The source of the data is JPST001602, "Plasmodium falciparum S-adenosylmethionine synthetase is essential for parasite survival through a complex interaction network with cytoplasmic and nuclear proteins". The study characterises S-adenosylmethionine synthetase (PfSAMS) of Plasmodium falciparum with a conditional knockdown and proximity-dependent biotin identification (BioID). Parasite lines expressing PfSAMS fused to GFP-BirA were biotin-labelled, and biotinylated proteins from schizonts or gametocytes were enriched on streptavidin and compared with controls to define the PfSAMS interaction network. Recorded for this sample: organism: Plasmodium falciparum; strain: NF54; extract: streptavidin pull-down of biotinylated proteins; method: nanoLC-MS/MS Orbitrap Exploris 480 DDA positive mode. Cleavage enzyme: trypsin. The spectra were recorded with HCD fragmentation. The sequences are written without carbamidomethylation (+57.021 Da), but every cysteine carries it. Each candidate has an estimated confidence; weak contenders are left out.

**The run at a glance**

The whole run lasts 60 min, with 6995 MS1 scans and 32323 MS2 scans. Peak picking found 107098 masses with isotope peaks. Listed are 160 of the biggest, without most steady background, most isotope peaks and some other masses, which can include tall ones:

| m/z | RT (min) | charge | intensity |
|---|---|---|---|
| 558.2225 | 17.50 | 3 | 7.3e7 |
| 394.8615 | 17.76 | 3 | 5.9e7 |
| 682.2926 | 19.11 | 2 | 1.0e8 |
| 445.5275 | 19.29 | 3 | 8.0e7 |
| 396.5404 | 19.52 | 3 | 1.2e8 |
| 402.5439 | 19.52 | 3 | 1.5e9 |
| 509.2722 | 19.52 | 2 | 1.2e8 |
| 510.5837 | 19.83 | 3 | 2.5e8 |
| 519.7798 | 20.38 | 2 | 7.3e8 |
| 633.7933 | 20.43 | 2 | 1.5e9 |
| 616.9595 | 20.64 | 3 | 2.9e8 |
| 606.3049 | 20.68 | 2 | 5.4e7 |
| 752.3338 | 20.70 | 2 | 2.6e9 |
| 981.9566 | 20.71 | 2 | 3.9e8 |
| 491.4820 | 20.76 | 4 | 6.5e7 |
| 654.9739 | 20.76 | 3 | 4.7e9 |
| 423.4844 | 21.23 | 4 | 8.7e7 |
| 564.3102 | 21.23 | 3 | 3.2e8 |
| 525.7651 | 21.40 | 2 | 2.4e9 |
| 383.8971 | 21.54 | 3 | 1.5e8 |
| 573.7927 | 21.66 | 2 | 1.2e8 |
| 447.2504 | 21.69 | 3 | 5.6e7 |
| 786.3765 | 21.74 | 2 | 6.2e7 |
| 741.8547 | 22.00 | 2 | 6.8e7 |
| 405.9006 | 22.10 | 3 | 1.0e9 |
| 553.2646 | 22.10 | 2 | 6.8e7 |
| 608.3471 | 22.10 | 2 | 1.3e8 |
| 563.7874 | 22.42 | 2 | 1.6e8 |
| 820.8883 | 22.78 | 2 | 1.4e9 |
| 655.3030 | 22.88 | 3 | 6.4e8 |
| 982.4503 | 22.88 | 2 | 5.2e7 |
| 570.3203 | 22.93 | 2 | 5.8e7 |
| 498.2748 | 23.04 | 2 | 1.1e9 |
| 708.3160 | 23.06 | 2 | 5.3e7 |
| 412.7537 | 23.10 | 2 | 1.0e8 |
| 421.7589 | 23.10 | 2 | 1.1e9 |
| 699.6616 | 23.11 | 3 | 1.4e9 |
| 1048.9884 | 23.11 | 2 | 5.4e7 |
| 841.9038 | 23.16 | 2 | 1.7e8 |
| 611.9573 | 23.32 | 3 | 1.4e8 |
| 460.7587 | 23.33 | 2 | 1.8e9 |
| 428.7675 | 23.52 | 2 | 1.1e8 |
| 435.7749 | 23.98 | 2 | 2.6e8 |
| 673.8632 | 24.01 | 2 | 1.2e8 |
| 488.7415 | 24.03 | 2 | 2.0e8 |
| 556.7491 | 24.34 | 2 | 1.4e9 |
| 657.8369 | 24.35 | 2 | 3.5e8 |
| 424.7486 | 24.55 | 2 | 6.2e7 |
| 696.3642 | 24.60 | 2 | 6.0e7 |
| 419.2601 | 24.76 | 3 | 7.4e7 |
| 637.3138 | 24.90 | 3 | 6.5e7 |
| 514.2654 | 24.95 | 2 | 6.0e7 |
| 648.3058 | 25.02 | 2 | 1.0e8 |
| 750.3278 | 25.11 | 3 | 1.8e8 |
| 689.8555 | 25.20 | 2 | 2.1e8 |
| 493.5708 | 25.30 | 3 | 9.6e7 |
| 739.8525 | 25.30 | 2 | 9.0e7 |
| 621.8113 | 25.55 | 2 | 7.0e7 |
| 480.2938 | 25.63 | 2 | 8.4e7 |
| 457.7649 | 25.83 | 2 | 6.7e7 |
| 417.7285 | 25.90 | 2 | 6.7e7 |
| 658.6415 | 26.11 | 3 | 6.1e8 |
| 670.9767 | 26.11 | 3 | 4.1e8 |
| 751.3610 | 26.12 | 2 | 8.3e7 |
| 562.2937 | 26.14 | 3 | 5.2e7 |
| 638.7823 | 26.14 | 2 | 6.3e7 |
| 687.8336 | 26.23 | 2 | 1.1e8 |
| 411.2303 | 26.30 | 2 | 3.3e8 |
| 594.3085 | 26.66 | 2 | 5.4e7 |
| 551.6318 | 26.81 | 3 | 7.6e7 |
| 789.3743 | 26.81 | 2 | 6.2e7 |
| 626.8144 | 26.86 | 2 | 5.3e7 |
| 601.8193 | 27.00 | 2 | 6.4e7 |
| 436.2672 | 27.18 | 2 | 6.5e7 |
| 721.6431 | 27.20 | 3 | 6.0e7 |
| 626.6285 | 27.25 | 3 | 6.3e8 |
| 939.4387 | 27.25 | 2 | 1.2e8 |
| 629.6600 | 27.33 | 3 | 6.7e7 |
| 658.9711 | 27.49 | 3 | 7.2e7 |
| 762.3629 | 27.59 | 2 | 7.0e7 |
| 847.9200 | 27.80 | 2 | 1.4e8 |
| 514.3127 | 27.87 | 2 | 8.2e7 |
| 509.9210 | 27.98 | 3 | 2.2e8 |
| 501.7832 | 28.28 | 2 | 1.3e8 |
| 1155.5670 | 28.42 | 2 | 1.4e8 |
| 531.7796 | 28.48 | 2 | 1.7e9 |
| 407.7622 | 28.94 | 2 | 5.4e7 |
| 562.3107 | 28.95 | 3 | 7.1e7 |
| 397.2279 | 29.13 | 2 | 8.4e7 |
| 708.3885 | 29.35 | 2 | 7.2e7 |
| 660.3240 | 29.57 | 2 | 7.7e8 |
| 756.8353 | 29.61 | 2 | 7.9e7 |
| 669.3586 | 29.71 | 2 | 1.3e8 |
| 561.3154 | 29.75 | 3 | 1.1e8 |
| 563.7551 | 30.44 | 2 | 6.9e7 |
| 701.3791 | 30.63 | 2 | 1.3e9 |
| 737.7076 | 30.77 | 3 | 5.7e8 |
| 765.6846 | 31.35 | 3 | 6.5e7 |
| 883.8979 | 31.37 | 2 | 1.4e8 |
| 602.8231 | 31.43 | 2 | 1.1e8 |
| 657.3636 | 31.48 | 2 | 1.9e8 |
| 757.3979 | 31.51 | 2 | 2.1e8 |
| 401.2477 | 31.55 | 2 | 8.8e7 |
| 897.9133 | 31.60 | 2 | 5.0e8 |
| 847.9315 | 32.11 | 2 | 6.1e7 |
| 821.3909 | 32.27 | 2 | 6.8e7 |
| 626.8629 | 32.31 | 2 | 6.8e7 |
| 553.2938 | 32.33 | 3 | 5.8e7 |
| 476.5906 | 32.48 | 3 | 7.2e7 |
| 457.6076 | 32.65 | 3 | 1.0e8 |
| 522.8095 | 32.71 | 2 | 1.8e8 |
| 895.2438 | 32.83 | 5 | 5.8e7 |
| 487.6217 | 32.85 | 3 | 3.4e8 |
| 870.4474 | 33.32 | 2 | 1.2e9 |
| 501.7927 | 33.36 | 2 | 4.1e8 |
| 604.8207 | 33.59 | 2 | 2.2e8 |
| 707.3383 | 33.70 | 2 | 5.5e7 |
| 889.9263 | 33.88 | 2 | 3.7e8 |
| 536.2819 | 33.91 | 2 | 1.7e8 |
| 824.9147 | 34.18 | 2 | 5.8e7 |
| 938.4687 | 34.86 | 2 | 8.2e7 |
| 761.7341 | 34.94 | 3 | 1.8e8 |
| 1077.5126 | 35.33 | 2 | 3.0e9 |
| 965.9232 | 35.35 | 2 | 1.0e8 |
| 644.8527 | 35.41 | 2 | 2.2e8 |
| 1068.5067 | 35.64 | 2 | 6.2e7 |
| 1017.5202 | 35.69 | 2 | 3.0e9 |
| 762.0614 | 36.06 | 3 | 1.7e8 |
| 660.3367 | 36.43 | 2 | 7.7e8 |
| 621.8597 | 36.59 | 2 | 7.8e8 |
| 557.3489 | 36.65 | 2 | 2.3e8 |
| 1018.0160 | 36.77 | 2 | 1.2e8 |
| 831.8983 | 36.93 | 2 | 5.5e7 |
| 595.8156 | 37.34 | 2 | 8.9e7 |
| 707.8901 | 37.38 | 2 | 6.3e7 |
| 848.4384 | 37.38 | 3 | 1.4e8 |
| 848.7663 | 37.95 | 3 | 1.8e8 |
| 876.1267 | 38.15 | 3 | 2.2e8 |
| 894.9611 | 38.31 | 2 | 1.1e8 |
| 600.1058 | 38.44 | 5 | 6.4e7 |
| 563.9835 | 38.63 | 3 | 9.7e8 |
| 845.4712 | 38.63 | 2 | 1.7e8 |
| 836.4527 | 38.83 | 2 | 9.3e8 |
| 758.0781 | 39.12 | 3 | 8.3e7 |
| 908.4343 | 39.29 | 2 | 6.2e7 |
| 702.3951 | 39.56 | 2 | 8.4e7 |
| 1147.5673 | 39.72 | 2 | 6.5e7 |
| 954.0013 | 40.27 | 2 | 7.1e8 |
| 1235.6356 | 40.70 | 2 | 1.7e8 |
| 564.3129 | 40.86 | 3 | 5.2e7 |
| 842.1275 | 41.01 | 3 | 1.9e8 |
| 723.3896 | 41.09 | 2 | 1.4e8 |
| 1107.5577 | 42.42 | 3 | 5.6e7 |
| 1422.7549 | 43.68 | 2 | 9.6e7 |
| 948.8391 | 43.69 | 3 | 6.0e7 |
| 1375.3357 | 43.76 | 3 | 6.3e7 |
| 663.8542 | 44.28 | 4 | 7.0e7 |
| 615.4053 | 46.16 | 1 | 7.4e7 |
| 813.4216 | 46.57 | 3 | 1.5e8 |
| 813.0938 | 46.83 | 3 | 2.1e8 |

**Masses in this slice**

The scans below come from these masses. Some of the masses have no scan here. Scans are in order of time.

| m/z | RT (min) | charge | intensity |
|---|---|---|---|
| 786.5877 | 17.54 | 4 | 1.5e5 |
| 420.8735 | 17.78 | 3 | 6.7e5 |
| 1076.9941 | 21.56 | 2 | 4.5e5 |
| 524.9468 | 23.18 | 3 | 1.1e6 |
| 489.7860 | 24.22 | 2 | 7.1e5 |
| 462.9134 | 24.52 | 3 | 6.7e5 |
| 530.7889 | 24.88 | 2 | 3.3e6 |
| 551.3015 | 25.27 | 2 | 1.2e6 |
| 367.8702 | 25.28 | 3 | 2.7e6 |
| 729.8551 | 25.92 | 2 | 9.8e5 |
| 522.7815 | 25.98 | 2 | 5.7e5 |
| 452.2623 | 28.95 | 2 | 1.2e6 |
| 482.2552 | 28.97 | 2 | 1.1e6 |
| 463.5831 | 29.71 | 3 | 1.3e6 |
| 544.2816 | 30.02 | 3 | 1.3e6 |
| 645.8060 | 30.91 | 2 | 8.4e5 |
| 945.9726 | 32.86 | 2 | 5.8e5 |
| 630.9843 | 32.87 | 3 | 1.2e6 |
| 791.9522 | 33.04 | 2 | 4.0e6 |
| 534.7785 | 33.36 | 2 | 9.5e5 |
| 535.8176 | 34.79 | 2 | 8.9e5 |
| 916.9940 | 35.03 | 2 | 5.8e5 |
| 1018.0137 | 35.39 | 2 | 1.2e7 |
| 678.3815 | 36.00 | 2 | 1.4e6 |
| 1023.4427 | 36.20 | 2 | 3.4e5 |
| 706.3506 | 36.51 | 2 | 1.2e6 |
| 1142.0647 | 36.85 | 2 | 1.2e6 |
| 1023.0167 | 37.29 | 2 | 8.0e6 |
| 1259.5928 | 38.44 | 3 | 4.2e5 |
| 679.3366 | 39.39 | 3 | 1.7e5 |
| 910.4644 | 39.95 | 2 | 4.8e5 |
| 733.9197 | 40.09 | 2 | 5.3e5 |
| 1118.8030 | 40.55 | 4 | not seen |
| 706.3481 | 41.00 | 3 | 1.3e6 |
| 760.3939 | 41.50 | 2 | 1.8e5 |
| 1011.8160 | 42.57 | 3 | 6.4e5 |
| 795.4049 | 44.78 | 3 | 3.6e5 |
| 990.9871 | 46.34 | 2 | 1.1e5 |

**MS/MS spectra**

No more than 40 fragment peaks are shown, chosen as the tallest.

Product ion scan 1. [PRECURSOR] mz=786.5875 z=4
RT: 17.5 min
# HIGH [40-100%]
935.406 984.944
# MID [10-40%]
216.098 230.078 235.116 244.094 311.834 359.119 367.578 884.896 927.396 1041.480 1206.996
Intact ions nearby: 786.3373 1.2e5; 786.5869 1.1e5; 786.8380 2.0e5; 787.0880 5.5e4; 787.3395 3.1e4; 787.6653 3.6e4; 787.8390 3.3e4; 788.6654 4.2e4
Best match: NDEENEDSQLVTNEGSDKDASTKDENMK picked at isotope +1
How sure: toss-up
Other contenders: NDEEN(+0.98)EDSQLVTNEGSDKDASTKDENMK - long shot
Peak identities (best match):
216.10: int(SQ)
230.08: b2
244.09: int(EN)
359.12: b3
884.90: y16^2+
935.41: y17^2+
984.94: y18^2+
1041.48: y19^2+

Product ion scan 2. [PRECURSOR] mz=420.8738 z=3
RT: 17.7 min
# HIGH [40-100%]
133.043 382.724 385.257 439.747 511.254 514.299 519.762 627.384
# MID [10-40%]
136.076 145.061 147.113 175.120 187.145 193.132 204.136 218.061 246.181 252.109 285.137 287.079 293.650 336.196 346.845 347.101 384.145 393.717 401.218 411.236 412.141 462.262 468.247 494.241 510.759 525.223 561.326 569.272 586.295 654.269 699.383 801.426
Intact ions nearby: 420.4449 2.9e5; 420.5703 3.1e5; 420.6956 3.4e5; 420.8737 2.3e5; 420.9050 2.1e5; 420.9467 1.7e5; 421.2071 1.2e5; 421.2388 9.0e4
Best match: ICGEPHVTYGK
How sure: very likely
Peak identities:
133.04: C(cam) immonium
136.08: Y immonium
147.11: y1
204.14: y2
401.22: y7^2+
468.25: y4
801.43: y7

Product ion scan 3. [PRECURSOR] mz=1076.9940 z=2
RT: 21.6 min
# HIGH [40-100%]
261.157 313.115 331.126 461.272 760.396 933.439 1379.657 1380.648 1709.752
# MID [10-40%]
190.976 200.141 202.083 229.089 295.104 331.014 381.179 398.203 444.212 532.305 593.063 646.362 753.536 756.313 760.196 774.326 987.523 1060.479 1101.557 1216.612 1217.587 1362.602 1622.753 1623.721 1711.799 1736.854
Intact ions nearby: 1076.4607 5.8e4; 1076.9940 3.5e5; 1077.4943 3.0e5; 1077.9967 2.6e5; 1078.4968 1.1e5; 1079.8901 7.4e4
Best match: ESNISNEYDNNINNASINK
How sure: near certain
Peak identities:
202.08: int(SN)
261.16: y2
313.12: b3-18
331.13: b3
444.21: b4
461.27: y4
532.31: y5
646.36: y6
756.31: b7-18
760.40: y7
774.33: b7
987.52: y9
1101.56: y10
1216.61: y11
1362.60: y12-17
1379.66: y12
1622.75: y14
1709.75: y15

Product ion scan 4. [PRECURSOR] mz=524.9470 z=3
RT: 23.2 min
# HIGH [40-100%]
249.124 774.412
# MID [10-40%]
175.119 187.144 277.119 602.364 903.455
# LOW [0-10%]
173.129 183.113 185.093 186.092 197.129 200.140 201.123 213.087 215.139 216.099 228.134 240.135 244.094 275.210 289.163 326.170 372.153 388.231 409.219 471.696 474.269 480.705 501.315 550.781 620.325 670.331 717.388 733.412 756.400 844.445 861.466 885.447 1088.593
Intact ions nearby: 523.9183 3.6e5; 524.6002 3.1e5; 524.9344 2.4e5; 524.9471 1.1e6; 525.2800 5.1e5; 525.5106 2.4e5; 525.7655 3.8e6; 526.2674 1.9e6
Best match: NEQLNIQLDTEKK
How sure: very likely
Peak identities:
216.10: a2
244.09: b2
275.21: y2
372.15: b3
620.33: y5
733.41: y6
844.45: y7-17
861.47: y7
1088.59: y9
Probable co-eluting peptide: FEGDTLVNR [z=2] - y1 175.12, b2 277.12, y2 289.16, y3 388.23, y4 501.32, y5 602.36, y6 717.39, y7 774.41, y8 903.46

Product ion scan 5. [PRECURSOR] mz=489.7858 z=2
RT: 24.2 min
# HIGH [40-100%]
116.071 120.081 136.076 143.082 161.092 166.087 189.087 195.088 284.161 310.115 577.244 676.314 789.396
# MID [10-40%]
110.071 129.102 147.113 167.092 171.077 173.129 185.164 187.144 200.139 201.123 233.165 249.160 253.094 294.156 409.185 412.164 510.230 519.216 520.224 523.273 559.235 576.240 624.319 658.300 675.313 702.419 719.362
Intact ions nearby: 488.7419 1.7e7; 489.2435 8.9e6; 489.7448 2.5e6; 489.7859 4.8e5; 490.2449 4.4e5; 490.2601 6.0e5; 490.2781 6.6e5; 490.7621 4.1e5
Best match: YLLQSNIK
How sure: very likely
Other contenders: YINEAKIK - long shot
Peak identities (best match):
129.10: y1-18
136.08: Y immonium
147.11: y1
249.16: a2
702.42: y6
719.36: b6

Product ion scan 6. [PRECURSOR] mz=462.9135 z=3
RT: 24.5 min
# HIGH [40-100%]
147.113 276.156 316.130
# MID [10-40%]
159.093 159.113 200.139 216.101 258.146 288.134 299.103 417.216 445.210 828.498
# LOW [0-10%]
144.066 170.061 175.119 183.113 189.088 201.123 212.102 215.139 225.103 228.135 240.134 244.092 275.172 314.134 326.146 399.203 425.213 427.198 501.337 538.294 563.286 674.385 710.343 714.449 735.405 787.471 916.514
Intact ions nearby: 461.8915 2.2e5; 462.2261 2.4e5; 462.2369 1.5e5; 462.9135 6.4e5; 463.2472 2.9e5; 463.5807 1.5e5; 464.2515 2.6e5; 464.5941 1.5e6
Best match: NINEEIEELKR
How sure: very likely
Peak identities:
175.12: y1
200.14: a2
228.14: b2
674.39: y5
787.47: y6
916.51: y7

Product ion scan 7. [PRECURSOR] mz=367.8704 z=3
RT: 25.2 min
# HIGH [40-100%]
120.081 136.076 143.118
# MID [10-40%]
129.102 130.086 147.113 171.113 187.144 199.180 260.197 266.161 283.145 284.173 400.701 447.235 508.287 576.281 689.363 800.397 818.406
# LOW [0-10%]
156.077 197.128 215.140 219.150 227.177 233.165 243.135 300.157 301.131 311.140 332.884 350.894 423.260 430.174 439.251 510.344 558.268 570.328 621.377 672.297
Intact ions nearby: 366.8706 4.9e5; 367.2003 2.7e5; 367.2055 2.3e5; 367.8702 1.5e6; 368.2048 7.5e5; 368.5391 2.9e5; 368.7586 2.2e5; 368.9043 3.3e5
Best match: LGIEIEYHK
How sure: near certain
Peak identities:
129.10: y1-18
130.09: y1-17
136.08: Y immonium
143.12: a2
147.11: y1
171.11: b2
215.14: int(IE-28)
243.14: int(IE)
266.16: y2-18
284.17: y2
300.16: int(GIE)
301.13: int(YH)
400.70: y6-18^2+
430.17: int(EYH)
447.24: y3
558.27: y4-18
576.28: y4
689.36: y5
800.40: y6-18
818.41: y6

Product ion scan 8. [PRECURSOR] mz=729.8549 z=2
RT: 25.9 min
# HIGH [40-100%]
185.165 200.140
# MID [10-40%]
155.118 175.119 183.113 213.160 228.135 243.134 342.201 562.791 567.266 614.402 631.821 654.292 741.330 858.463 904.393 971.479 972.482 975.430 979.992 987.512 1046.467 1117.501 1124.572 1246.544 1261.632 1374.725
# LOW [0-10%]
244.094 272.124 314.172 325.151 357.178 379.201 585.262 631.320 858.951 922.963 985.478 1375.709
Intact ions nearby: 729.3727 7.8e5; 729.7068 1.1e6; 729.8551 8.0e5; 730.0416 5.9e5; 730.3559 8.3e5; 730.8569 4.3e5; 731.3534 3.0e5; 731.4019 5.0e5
Best match: VLEAAAYSSGMTMK
How sure: near certain
Peak identities:
185.17: a2
213.16: b2
272.12: int(EAA)
314.17: int(LEA)
342.20: b3
379.20: y3
567.27: y5
654.29: y6
741.33: y7
904.39: y8
975.43: y9
1046.47: y10
1117.50: y11
1246.54: y12
Probable co-eluting peptide: NINENNIIHHEEDINVIR [z=3] - y1 175.12, b2 228.14, b5 585.26, y5 614.40, y8 987.51, y9 1124.57, y10 1261.63

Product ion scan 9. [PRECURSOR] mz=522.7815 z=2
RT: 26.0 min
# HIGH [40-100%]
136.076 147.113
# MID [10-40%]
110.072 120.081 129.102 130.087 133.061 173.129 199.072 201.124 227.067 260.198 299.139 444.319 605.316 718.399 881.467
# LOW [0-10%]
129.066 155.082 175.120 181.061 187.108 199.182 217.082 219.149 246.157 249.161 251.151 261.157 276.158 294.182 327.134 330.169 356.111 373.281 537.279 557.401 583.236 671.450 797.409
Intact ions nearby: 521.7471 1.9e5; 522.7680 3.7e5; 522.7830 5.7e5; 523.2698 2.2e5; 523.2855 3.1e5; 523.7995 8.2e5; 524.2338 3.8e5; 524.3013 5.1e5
Best match: EDENLALIK
How sure: near certain
Peak identities:
129.10: y1-18
130.09: y1-17
147.11: y1
217.08: a2
227.07: b2-18
260.20: y2
356.11: b3-18
373.28: y3
444.32: y4
557.40: y5
583.24: b5-18
671.45: y6

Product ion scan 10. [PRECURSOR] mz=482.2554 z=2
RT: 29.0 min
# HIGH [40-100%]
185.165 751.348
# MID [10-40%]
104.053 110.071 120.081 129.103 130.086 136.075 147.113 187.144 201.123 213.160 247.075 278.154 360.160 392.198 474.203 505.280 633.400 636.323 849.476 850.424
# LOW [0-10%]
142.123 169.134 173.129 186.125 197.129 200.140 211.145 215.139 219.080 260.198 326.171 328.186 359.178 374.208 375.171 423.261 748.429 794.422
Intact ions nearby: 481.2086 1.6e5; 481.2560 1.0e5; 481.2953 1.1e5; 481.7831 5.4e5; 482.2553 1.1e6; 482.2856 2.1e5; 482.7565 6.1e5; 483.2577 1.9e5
Best match: IVDMLNMK
How sure: near certain
Peak identities:
104.05: M immonium
129.10: y1-18
130.09: y1-17
147.11: y1
185.17: a2
213.16: b2
219.08: int(DM-28)
247.08: int(DM)
278.15: y2
328.19: b3
359.18: int(MLN)
360.16: int(DML)
375.17: y3-17
392.20: y3
474.20: int(DMLN)
505.28: y4
636.32: y5
751.35: y6
850.42: y7

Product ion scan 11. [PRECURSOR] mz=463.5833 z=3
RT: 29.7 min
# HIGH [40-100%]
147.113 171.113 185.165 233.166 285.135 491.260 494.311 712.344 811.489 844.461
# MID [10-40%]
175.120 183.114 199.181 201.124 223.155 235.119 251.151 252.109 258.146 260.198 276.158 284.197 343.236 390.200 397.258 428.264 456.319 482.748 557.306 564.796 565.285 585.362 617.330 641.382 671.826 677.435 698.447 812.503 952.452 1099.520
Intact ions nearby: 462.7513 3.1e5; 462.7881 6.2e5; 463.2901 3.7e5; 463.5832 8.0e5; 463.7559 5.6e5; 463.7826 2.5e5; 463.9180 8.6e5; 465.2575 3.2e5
Best match: FLFHNLNINEK
How sure: near certain
Peak identities:
147.11: y1
233.17: a2
258.15: y2-18
276.16: y2
390.20: y3
482.75: y8-17^2+
491.26: y8^2+
557.31: b9^2+
564.80: y9^2+
617.33: y5
844.46: y7
Probable co-eluting peptide: LGLFPHIK [z=2] - b2 171.11, y2 260.20, b3 284.20, y3 397.26, y4 494.31, y5 641.38, y7 811.49

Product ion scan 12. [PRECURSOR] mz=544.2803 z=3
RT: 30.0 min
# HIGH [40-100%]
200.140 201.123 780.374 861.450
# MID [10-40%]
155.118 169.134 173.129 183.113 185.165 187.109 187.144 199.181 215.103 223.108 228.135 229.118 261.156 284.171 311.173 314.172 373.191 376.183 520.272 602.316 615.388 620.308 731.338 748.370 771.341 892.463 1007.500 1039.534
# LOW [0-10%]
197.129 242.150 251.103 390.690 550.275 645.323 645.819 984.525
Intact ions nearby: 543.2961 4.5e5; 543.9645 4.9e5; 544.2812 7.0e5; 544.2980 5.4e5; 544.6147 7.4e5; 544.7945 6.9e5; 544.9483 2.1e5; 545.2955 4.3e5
Best match: IDISYFTQLHEHK
How sure: near certain
Peak identities:
201.12: a2
229.12: b2
284.17: y2
520.27: y8^2+
550.28: y4
645.32: y10^2+
645.82: y10^2+ 13C
892.46: y7
1039.53: y8

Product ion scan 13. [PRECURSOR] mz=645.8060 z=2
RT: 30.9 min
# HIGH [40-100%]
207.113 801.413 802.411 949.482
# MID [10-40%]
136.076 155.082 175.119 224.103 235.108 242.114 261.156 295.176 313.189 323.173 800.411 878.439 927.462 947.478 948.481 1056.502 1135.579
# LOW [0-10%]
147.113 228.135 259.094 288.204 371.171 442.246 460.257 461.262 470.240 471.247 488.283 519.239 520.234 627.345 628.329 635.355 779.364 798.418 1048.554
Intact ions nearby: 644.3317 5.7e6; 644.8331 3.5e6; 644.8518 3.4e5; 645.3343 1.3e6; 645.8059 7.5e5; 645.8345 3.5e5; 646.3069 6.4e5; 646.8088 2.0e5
Best match: SFEEYFNINK
How sure: near certain
Peak identities:
136.08: Y immonium
147.11: y1
207.11: a2
235.11: b2
261.16: y2
488.28: y4
635.36: y5
798.42: y6
927.46: y7
1056.50: y8
Probable co-eluting peptide: GPSVFPLAPCSR [z=2] - b2 155.08, y1 175.12, b3 242.11, y4 519.24, y7 800.41, y8 947.48

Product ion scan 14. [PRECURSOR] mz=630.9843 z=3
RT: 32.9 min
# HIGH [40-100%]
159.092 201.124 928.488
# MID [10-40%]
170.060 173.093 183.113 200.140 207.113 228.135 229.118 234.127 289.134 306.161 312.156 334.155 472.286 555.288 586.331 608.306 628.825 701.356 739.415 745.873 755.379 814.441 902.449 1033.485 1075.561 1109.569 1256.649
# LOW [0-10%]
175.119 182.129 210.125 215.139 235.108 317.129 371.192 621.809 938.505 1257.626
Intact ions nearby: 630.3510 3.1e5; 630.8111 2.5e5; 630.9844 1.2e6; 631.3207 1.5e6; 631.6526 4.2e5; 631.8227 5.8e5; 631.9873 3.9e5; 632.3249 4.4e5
Best match: DLTASFFGNAQHIENVK
How sure: very likely
Peak identities:
201.12: a2
229.12: b2
312.16: b3-18
555.29: y10^2+
628.83: y11^2+
739.42: y6
745.87: y13^2+
938.51: y8
1109.57: y10
1256.65: y11
Probable co-eluting peptide: QVMFFSATMAK [z=2] - b2 228.14, y6 608.31, y7 755.38, y8 902.45, y9 1033.49

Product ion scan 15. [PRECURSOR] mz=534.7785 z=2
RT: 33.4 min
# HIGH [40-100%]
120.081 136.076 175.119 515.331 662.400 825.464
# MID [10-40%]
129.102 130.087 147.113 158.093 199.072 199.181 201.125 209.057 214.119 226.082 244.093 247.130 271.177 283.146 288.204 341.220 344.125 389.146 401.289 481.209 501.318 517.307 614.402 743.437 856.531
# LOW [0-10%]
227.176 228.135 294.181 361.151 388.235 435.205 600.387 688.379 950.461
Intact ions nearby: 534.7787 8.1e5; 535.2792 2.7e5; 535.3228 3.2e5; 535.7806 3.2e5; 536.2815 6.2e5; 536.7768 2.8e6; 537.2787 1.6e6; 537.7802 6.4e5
Best match: ENYFNLLR
How sure: near certain
Peak identities:
120.08: F immonium
136.08: Y immonium
158.09: y1-17
175.12: y1
199.18: int(LL-28)
226.08: b2-18
227.18: int(LL)
228.14: int(NL)
244.09: b2
271.18: y2-17
288.20: y2
341.22: int(NLL)
389.15: b3-18
401.29: y3
515.33: y4
662.40: y5
825.46: y6

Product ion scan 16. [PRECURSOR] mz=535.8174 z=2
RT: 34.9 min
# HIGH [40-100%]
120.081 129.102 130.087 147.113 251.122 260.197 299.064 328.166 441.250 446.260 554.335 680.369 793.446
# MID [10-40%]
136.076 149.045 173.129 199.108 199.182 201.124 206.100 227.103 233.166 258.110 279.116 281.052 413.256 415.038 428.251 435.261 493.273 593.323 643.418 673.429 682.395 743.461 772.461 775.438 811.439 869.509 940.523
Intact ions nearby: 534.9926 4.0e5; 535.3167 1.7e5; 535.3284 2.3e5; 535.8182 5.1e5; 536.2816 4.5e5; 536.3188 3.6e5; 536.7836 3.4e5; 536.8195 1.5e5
Best match: GAQALIEQIK
How sure: toss-up
Peak identities:
129.10: y1-18
130.09: y1-17
147.11: y1
260.20: y2
328.17: b4
413.26: a5
441.25: b5
554.34: b6
743.46: y6
811.44: b8

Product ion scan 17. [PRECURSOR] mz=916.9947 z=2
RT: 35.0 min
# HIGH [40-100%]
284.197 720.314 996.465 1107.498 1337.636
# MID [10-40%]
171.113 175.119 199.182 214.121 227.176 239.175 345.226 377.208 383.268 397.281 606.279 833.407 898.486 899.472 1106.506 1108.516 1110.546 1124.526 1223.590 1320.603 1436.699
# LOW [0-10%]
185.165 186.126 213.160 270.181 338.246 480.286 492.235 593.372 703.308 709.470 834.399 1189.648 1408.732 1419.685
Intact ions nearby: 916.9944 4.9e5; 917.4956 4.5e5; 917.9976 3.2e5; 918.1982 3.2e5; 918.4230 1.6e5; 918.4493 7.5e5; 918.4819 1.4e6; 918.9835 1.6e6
Best match: GLILVNVQYINNDTEK
How sure: near certain
Peak identities:
171.11: b2
185.17: int(LV-28)
186.13: int(VN-28)
199.18: int(LI-28)
213.16: int(LV)
214.12: int(VN)
227.18: int(LI)
284.20: b3
377.21: y3
397.28: b4
492.24: y4
593.37: b6-17
606.28: y5
709.47: b7
720.31: y6
833.41: y7
996.47: y8
1106.51: y9-18
1107.50: y9-17
1124.53: y9
1223.59: y10
1320.60: y11-17
1337.64: y11
1419.69: y12-17
1436.70: y12

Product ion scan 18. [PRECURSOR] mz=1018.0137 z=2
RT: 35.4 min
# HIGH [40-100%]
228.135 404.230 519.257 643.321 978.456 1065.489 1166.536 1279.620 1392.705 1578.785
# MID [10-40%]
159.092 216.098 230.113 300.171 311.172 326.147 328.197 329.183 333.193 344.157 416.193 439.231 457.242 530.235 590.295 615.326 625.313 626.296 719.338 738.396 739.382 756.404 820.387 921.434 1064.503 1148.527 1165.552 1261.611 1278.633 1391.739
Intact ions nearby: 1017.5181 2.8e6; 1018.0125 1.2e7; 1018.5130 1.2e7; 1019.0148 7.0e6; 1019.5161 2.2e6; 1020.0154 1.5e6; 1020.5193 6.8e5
Best match: INTQWLLTSGTTEAN(+0.98)AWK
How sure: near certain
Peak identities:
159.09: W immonium
216.10: int(NT)
228.14: b2
230.11: int(TQ)
300.17: int(WL)
311.17: b3-18
326.15: int(NTQ-18)
329.18: b3
333.19: y2
344.16: int(NTQ)
404.23: y3
416.19: int(TQW)
439.23: b4-18
457.24: b4
519.26: y4
530.24: int(NTQW)
590.30: y5
615.33: a5
625.31: b5-18
626.30: b5-17
643.32: b5
719.34: y6
738.40: b6-18
739.38: b6-17
756.40: b6
820.39: y7
921.43: y8
978.46: y9
1065.49: y10
1148.53: y11-18
1166.54: y11
1261.61: y12-18
1279.62: y12
1392.71: y13
1578.79: y14

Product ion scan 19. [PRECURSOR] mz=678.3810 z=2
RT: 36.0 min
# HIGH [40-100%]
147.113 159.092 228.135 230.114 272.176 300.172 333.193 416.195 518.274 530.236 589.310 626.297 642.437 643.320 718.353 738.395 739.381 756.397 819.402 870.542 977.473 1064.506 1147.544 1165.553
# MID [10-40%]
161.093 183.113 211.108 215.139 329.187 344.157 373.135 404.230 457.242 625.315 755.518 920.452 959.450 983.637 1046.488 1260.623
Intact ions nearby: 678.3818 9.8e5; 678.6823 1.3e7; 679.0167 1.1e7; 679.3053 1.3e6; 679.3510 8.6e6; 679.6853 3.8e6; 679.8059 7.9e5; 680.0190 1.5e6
Best match: DEQIDIGVVVIR
How sure: very likely
Peak identities:
373.14: b3
642.44: y6
755.52: y7
870.54: y8
983.64: y9
Probable co-eluting peptide: INTQWLLTSGTTEANAWK [z=3] - y1 147.11, b2 228.14, b3 329.19, y2 333.19, y3 404.23, b4 457.24, y4 518.27, y5 589.31, b5 643.32, y6 718.35, y7 819.40, y8 920.45, y9 977.47, y10 1064.51, y11 1165.55

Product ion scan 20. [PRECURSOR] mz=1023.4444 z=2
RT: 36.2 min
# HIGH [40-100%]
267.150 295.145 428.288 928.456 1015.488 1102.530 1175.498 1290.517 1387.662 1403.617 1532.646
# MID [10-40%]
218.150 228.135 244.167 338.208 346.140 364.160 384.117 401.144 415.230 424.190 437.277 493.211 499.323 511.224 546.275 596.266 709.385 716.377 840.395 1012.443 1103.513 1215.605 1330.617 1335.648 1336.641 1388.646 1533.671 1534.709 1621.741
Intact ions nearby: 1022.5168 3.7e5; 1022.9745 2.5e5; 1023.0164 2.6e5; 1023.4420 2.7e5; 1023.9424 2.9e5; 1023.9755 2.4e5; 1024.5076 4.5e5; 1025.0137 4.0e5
Best match: NGNDIEIDYGDMINCFR
How sure: near certain
Peak identities:
384.12: b4-17
401.14: b4
596.27: y4
840.40: y6
1012.44: y8
1175.50: y9
1290.52: y10
1403.62: y11
1532.65: y12

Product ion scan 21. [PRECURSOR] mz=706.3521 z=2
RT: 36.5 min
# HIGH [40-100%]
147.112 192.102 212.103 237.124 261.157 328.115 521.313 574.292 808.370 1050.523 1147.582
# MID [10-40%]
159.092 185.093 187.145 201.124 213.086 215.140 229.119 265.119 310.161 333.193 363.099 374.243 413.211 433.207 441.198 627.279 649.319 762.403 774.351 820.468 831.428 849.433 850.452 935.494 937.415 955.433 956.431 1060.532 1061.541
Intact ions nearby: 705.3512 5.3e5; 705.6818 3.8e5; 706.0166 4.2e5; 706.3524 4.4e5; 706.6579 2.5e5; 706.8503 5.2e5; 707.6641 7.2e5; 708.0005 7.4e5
Best match: YTPDDIWFLNK
How sure: near certain
Peak identities:
147.11: y1
159.09: W immonium
185.09: int(PD-28)
201.12: int(DI-28)
213.09: int(PD)
229.12: int(DI)
237.12: a2
261.16: y2
265.12: b2
328.12: int(PDD)
374.24: y3
441.20: int(PDDI)
521.31: y4
574.29: y9^2+
627.28: int(PDDIW)
774.35: int(PDDIWF)
820.47: y6
935.49: y7
1050.52: y8
1147.58: y9
Probable co-eluting peptide: KYEEVISPNVFSCDLWK [z=3] - y2 333.19, b5 649.32, b6 762.40, y6 808.37, b7 849.43, y7 955.43, b9 1060.53

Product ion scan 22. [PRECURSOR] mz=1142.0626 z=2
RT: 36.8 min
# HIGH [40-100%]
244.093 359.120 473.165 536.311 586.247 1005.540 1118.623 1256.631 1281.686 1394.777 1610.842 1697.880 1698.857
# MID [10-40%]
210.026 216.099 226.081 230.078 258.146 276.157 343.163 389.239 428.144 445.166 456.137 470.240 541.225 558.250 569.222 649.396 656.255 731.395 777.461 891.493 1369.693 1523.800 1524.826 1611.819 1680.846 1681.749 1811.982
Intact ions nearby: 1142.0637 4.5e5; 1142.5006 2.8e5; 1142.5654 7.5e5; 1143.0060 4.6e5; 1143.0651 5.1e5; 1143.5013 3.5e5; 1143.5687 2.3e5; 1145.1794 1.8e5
Best match: NEDNISSELYLNNQIFLEK
How sure: near certain
Peak identities:
216.10: a2
226.08: b2-18
230.08: int(DN)
244.09: b2
258.15: y2-18
276.16: y2
343.16: int(DNI)
359.12: b3
389.24: y3
445.17: a4
456.14: b4-17
470.24: int(LNNQ)
473.17: b4
536.31: y4
558.25: a5
569.22: b5-17
586.25: b5
649.40: y5
656.26: b6-17
777.46: y6
891.49: y7
1005.54: y8
1118.62: y9
1281.69: y10
1394.78: y11
1523.80: y12
1610.84: y13
1680.85: y14-17
1697.88: y14

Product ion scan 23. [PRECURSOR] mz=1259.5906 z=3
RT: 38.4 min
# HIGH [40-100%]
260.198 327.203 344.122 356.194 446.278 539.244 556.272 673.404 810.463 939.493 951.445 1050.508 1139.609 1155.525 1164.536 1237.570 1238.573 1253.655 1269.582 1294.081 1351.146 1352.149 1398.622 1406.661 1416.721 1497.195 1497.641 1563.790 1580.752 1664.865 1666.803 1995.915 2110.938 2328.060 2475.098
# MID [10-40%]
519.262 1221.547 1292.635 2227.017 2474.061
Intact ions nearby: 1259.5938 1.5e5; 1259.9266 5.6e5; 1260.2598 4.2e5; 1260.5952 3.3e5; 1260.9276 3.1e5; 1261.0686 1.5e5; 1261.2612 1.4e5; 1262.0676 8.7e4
Best match: VINNDTQYQNIFTDDTNNSYYNSLEHNLWIK
How sure: very likely
Peak identities:
260.20: y2
327.20: b3
344.12: int(NND)
356.19: int(QNI)
446.28: y3
539.24: b5-17
556.27: b5
673.40: y5
810.46: y6
939.49: y7
1139.61: y9
1155.53: y19-17^2+
1237.57: y20^2+
1253.66: y10
1351.15: y22^2+
1406.66: y23-17^2+
1416.72: y11
2110.94: b18
Probable co-eluting peptide: SYCNDQSTGTLEIVSEDLSCLK [z=2] - y8 951.45, y9 1050.51, y11 1292.64, y14 1563.79

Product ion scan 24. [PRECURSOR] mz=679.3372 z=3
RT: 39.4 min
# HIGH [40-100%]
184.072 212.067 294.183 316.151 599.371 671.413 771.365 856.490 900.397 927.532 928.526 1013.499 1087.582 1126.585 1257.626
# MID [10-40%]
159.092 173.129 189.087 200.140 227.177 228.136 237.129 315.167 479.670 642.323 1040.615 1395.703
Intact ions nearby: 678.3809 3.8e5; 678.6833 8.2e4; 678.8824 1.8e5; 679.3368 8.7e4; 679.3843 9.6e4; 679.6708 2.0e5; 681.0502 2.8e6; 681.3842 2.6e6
Best match: NNSNIVHMLIEENSFFK
How sure: very likely
Peak identities:
212.07: b2-17
294.18: y2
315.17: int(SNI)
642.32: b6
771.37: y6
1013.50: y8
1126.59: y9
1257.63: y10

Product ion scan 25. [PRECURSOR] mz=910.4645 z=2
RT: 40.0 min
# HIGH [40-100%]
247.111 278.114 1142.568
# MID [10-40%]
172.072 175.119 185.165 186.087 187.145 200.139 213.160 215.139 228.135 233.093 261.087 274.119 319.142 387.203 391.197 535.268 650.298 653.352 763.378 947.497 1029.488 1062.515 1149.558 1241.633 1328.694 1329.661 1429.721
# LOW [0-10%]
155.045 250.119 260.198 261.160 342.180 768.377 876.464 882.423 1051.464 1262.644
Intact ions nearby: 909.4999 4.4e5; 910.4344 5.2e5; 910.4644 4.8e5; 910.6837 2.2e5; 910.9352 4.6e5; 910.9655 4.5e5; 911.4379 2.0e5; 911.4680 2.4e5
Best match: YNITSVIFNDYTEIK
How sure: near certain
Peak identities:
185.17: int(VI-28)
187.15: int(IT-28)
200.14: int(NI-28)
213.16: int(VI)
215.14: int(IT)
228.14: int(NI)
250.12: a2
260.20: y2
261.09: b2-17
261.16: int(IF)
278.11: b2
391.20: b3
653.35: y5
768.38: y6
882.42: y7
1029.49: y8
1142.57: y9
1149.56: b10-18
1241.63: y10
1328.69: y11
1429.72: y12
Probable co-eluting peptide: GNFLFTSESVNEGHPDKICDQISDAILDSCLR [z=4] - b2 172.07, y1 175.12, b3 319.14, y4 535.27, y6 763.38, y7 876.46, y8 947.50, y11 1262.64

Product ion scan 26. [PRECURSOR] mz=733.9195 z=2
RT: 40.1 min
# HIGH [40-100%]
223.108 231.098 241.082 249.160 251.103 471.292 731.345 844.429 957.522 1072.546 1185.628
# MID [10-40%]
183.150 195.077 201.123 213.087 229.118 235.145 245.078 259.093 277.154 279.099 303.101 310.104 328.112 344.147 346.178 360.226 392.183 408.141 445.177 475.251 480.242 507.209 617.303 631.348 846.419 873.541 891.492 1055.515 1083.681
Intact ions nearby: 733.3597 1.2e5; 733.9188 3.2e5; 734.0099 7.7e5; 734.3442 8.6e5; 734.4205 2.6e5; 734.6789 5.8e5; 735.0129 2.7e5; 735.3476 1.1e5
Best match: LYSIVFLGVN(+0.98)GVGK
How sure: toss-up
Peak identities:
249.16: a2
277.15: b2
346.18: b3-18
360.23: y4
475.25: y5
891.49: y9

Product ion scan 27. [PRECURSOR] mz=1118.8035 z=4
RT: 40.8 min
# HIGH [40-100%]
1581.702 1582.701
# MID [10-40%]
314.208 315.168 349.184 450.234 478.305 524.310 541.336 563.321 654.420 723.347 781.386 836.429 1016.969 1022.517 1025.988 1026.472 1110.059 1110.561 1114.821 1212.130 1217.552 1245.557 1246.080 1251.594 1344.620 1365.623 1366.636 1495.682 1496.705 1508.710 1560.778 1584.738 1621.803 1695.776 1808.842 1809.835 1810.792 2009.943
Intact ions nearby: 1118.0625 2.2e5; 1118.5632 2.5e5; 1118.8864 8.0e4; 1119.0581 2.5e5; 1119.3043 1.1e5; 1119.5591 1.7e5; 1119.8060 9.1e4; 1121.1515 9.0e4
Best match: no confident match
Part of the spectrum fits: ILSLNISEDNNWLCLTSSR [z=2] - b3 314.21, y3 349.18, y4 450.23, b5 541.34, b6 654.42, y6 723.35, y7 836.43, y11 1365.62, y13 1581.70

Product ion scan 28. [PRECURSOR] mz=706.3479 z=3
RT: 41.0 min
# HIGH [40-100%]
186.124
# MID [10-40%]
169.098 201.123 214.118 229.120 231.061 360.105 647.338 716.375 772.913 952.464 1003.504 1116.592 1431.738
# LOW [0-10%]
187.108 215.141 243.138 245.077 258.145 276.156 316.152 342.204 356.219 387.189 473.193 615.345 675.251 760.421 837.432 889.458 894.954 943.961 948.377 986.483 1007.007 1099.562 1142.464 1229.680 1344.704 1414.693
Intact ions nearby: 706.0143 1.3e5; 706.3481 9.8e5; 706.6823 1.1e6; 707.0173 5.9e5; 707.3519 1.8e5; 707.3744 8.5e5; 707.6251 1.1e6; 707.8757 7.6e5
Best match: NVDDEISDILNEINKEEK
How sure: near certain
Peak identities:
186.12: a2
201.12: int(IS)
214.12: b2
229.12: int(DI)
231.06: int(DD)
245.08: int(DE)
258.15: y2-18
276.16: y2
316.15: int(ISD)
342.20: int(DIL)
360.11: int(DDE)
387.19: y3-18
473.19: int(DDEI)
615.35: y10^2+
647.34: y5
716.38: y12^2+
760.42: y6
772.91: y13^2+
837.43: y14^2+
889.46: y7
894.95: y15^2+
952.46: y16^2+
986.48: y8-17
1003.50: y8
1099.56: y9-17
1116.59: y9
1229.68: y10
1344.70: y11
1431.74: y12

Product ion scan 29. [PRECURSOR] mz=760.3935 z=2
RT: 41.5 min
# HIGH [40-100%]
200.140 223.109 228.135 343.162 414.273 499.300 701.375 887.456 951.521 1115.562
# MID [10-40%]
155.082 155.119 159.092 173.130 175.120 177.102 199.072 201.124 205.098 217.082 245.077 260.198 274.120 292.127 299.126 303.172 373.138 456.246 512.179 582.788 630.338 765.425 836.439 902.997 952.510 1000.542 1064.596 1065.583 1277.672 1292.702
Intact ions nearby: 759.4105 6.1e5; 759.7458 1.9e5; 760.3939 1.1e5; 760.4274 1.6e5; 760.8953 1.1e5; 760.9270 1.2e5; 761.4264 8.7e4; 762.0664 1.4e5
Best match: no confident match
Part of the spectrum fits: NIDIISVYNIIDK [z=2] - b2 228.14, b3 343.16, b4 456.25, y8 951.52, y9 1064.60, y11 1292.70

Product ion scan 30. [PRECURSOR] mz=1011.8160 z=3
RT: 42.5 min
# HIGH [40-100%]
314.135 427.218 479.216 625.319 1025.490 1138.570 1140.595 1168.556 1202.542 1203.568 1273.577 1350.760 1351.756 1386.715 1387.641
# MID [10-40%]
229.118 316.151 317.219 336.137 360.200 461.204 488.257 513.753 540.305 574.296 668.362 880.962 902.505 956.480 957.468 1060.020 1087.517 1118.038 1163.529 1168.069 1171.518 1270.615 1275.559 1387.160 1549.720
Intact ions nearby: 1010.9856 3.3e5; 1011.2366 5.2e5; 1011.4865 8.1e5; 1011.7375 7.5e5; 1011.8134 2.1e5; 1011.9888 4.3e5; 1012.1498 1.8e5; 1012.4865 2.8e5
Best match: YSIDLVYDELGNTYIADMTMVHQANR picked at isotope +1
How sure: very likely
Peak identities:
316.15: int(SID)
360.20: y3
461.20: b4-18
479.22: b4
488.26: y4
574.30: b5-18
625.32: y5
956.48: y8
1087.52: y9
1171.52: y20^2+
1202.54: y10
1273.58: y11
1549.72: y13

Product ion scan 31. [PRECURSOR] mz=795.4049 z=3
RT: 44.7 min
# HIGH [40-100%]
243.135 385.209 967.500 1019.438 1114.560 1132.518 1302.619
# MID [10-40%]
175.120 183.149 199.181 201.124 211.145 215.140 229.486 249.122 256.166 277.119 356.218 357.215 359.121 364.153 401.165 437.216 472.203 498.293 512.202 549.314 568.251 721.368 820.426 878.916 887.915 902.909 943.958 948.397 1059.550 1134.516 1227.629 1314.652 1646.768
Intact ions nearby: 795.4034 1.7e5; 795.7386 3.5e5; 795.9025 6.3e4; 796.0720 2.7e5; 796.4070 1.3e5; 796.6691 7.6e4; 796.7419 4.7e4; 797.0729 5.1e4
Best match: AALEIIQDDLGILAENHMFDR
How sure: near certain
Peak identities:
175.12: y1
215.14: int(LE-28)
243.14: int(LE)
256.17: b3
356.22: int(LEI)
357.22: a4
359.12: int(QDD)
385.21: b4
401.17: int(DDLG)
437.22: y3
472.20: int(IQDD)
498.29: b5
568.25: y4
878.92: y15-17^2+
943.96: y16^2+
948.40: y7
1019.44: y8
1132.52: y9
1302.62: y11

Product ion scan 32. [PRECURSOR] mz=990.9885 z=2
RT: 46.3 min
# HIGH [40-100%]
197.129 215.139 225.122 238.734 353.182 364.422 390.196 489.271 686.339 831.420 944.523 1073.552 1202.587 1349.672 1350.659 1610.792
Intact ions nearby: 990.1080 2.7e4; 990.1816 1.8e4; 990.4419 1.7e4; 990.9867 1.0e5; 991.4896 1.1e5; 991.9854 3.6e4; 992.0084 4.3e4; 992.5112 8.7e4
Best match: EIQNFFEEIDNLVNEK
How sure: near certain
Peak identities:
215.14: a2
225.12: b2-18
353.18: b3-18
390.20: y3
489.27: y4
831.42: y7
944.52: y8
1073.55: y9
1202.59: y10
1349.67: y11
1610.79: y13

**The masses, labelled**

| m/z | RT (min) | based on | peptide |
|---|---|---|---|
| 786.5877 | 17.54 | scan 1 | NDEENEDSQLVTNEGSDKDASTKDENMK picked at isotope +1 (only a guess) |
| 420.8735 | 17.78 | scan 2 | ICGEPHVTYGK |
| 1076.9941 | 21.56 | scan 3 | ESNISNEYDNNINNASINK |
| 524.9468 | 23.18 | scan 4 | NEQLNIQLDTEKK |
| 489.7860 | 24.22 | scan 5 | YLLQSNIK |
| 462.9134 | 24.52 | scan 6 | NINEEIEELKR |
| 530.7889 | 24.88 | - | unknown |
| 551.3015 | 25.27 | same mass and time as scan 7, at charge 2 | LGIEIEYHK |
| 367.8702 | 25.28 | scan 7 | LGIEIEYHK |
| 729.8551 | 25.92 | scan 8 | VLEAAAYSSGMTMK |
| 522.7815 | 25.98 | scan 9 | EDENLALIK |
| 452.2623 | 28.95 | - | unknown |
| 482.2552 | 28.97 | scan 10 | IVDMLNMK |
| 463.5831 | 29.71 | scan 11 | FLFHNLNINEK |
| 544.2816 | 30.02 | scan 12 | IDISYFTQLHEHK |
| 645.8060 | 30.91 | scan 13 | SFEEYFNINK |
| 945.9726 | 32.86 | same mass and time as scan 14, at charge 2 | DLTASFFGNAQHIENVK |
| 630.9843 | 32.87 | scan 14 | DLTASFFGNAQHIENVK |
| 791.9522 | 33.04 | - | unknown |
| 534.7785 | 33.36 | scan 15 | ENYFNLLR |
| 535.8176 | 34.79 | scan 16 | GAQALIEQIK (only a guess) |
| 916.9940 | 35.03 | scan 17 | GLILVNVQYINNDTEK |
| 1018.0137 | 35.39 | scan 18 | INTQWLLTSGTTEAN(+0.98)AWK |
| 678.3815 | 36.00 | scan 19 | DEQIDIGVVVIR |
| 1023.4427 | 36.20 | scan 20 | NGNDIEIDYGDMINCFR |
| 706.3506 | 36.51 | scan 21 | YTPDDIWFLNK |
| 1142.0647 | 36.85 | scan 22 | NEDNISSELYLNNQIFLEK |
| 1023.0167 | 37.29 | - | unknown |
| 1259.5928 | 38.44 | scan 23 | VINNDTQYQNIFTDDTNNSYYNSLEHNLWIK |
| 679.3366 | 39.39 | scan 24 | NNSNIVHMLIEENSFFK |
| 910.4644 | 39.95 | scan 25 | YNITSVIFNDYTEIK |
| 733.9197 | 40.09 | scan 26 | LYSIVFLGVN(+0.98)GVGK (uncertain) |
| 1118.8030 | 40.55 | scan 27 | unknown |
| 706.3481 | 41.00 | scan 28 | NVDDEISDILNEINKEEK |
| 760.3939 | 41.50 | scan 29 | unknown |
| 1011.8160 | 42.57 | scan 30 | YSIDLVYDELGNTYIADMTMVHQANR picked at isotope +1 |
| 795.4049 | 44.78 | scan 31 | AALEIIQDDLGILAENHMFDR |
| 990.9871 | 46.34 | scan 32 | EIQNFFEEIDNLVNEK |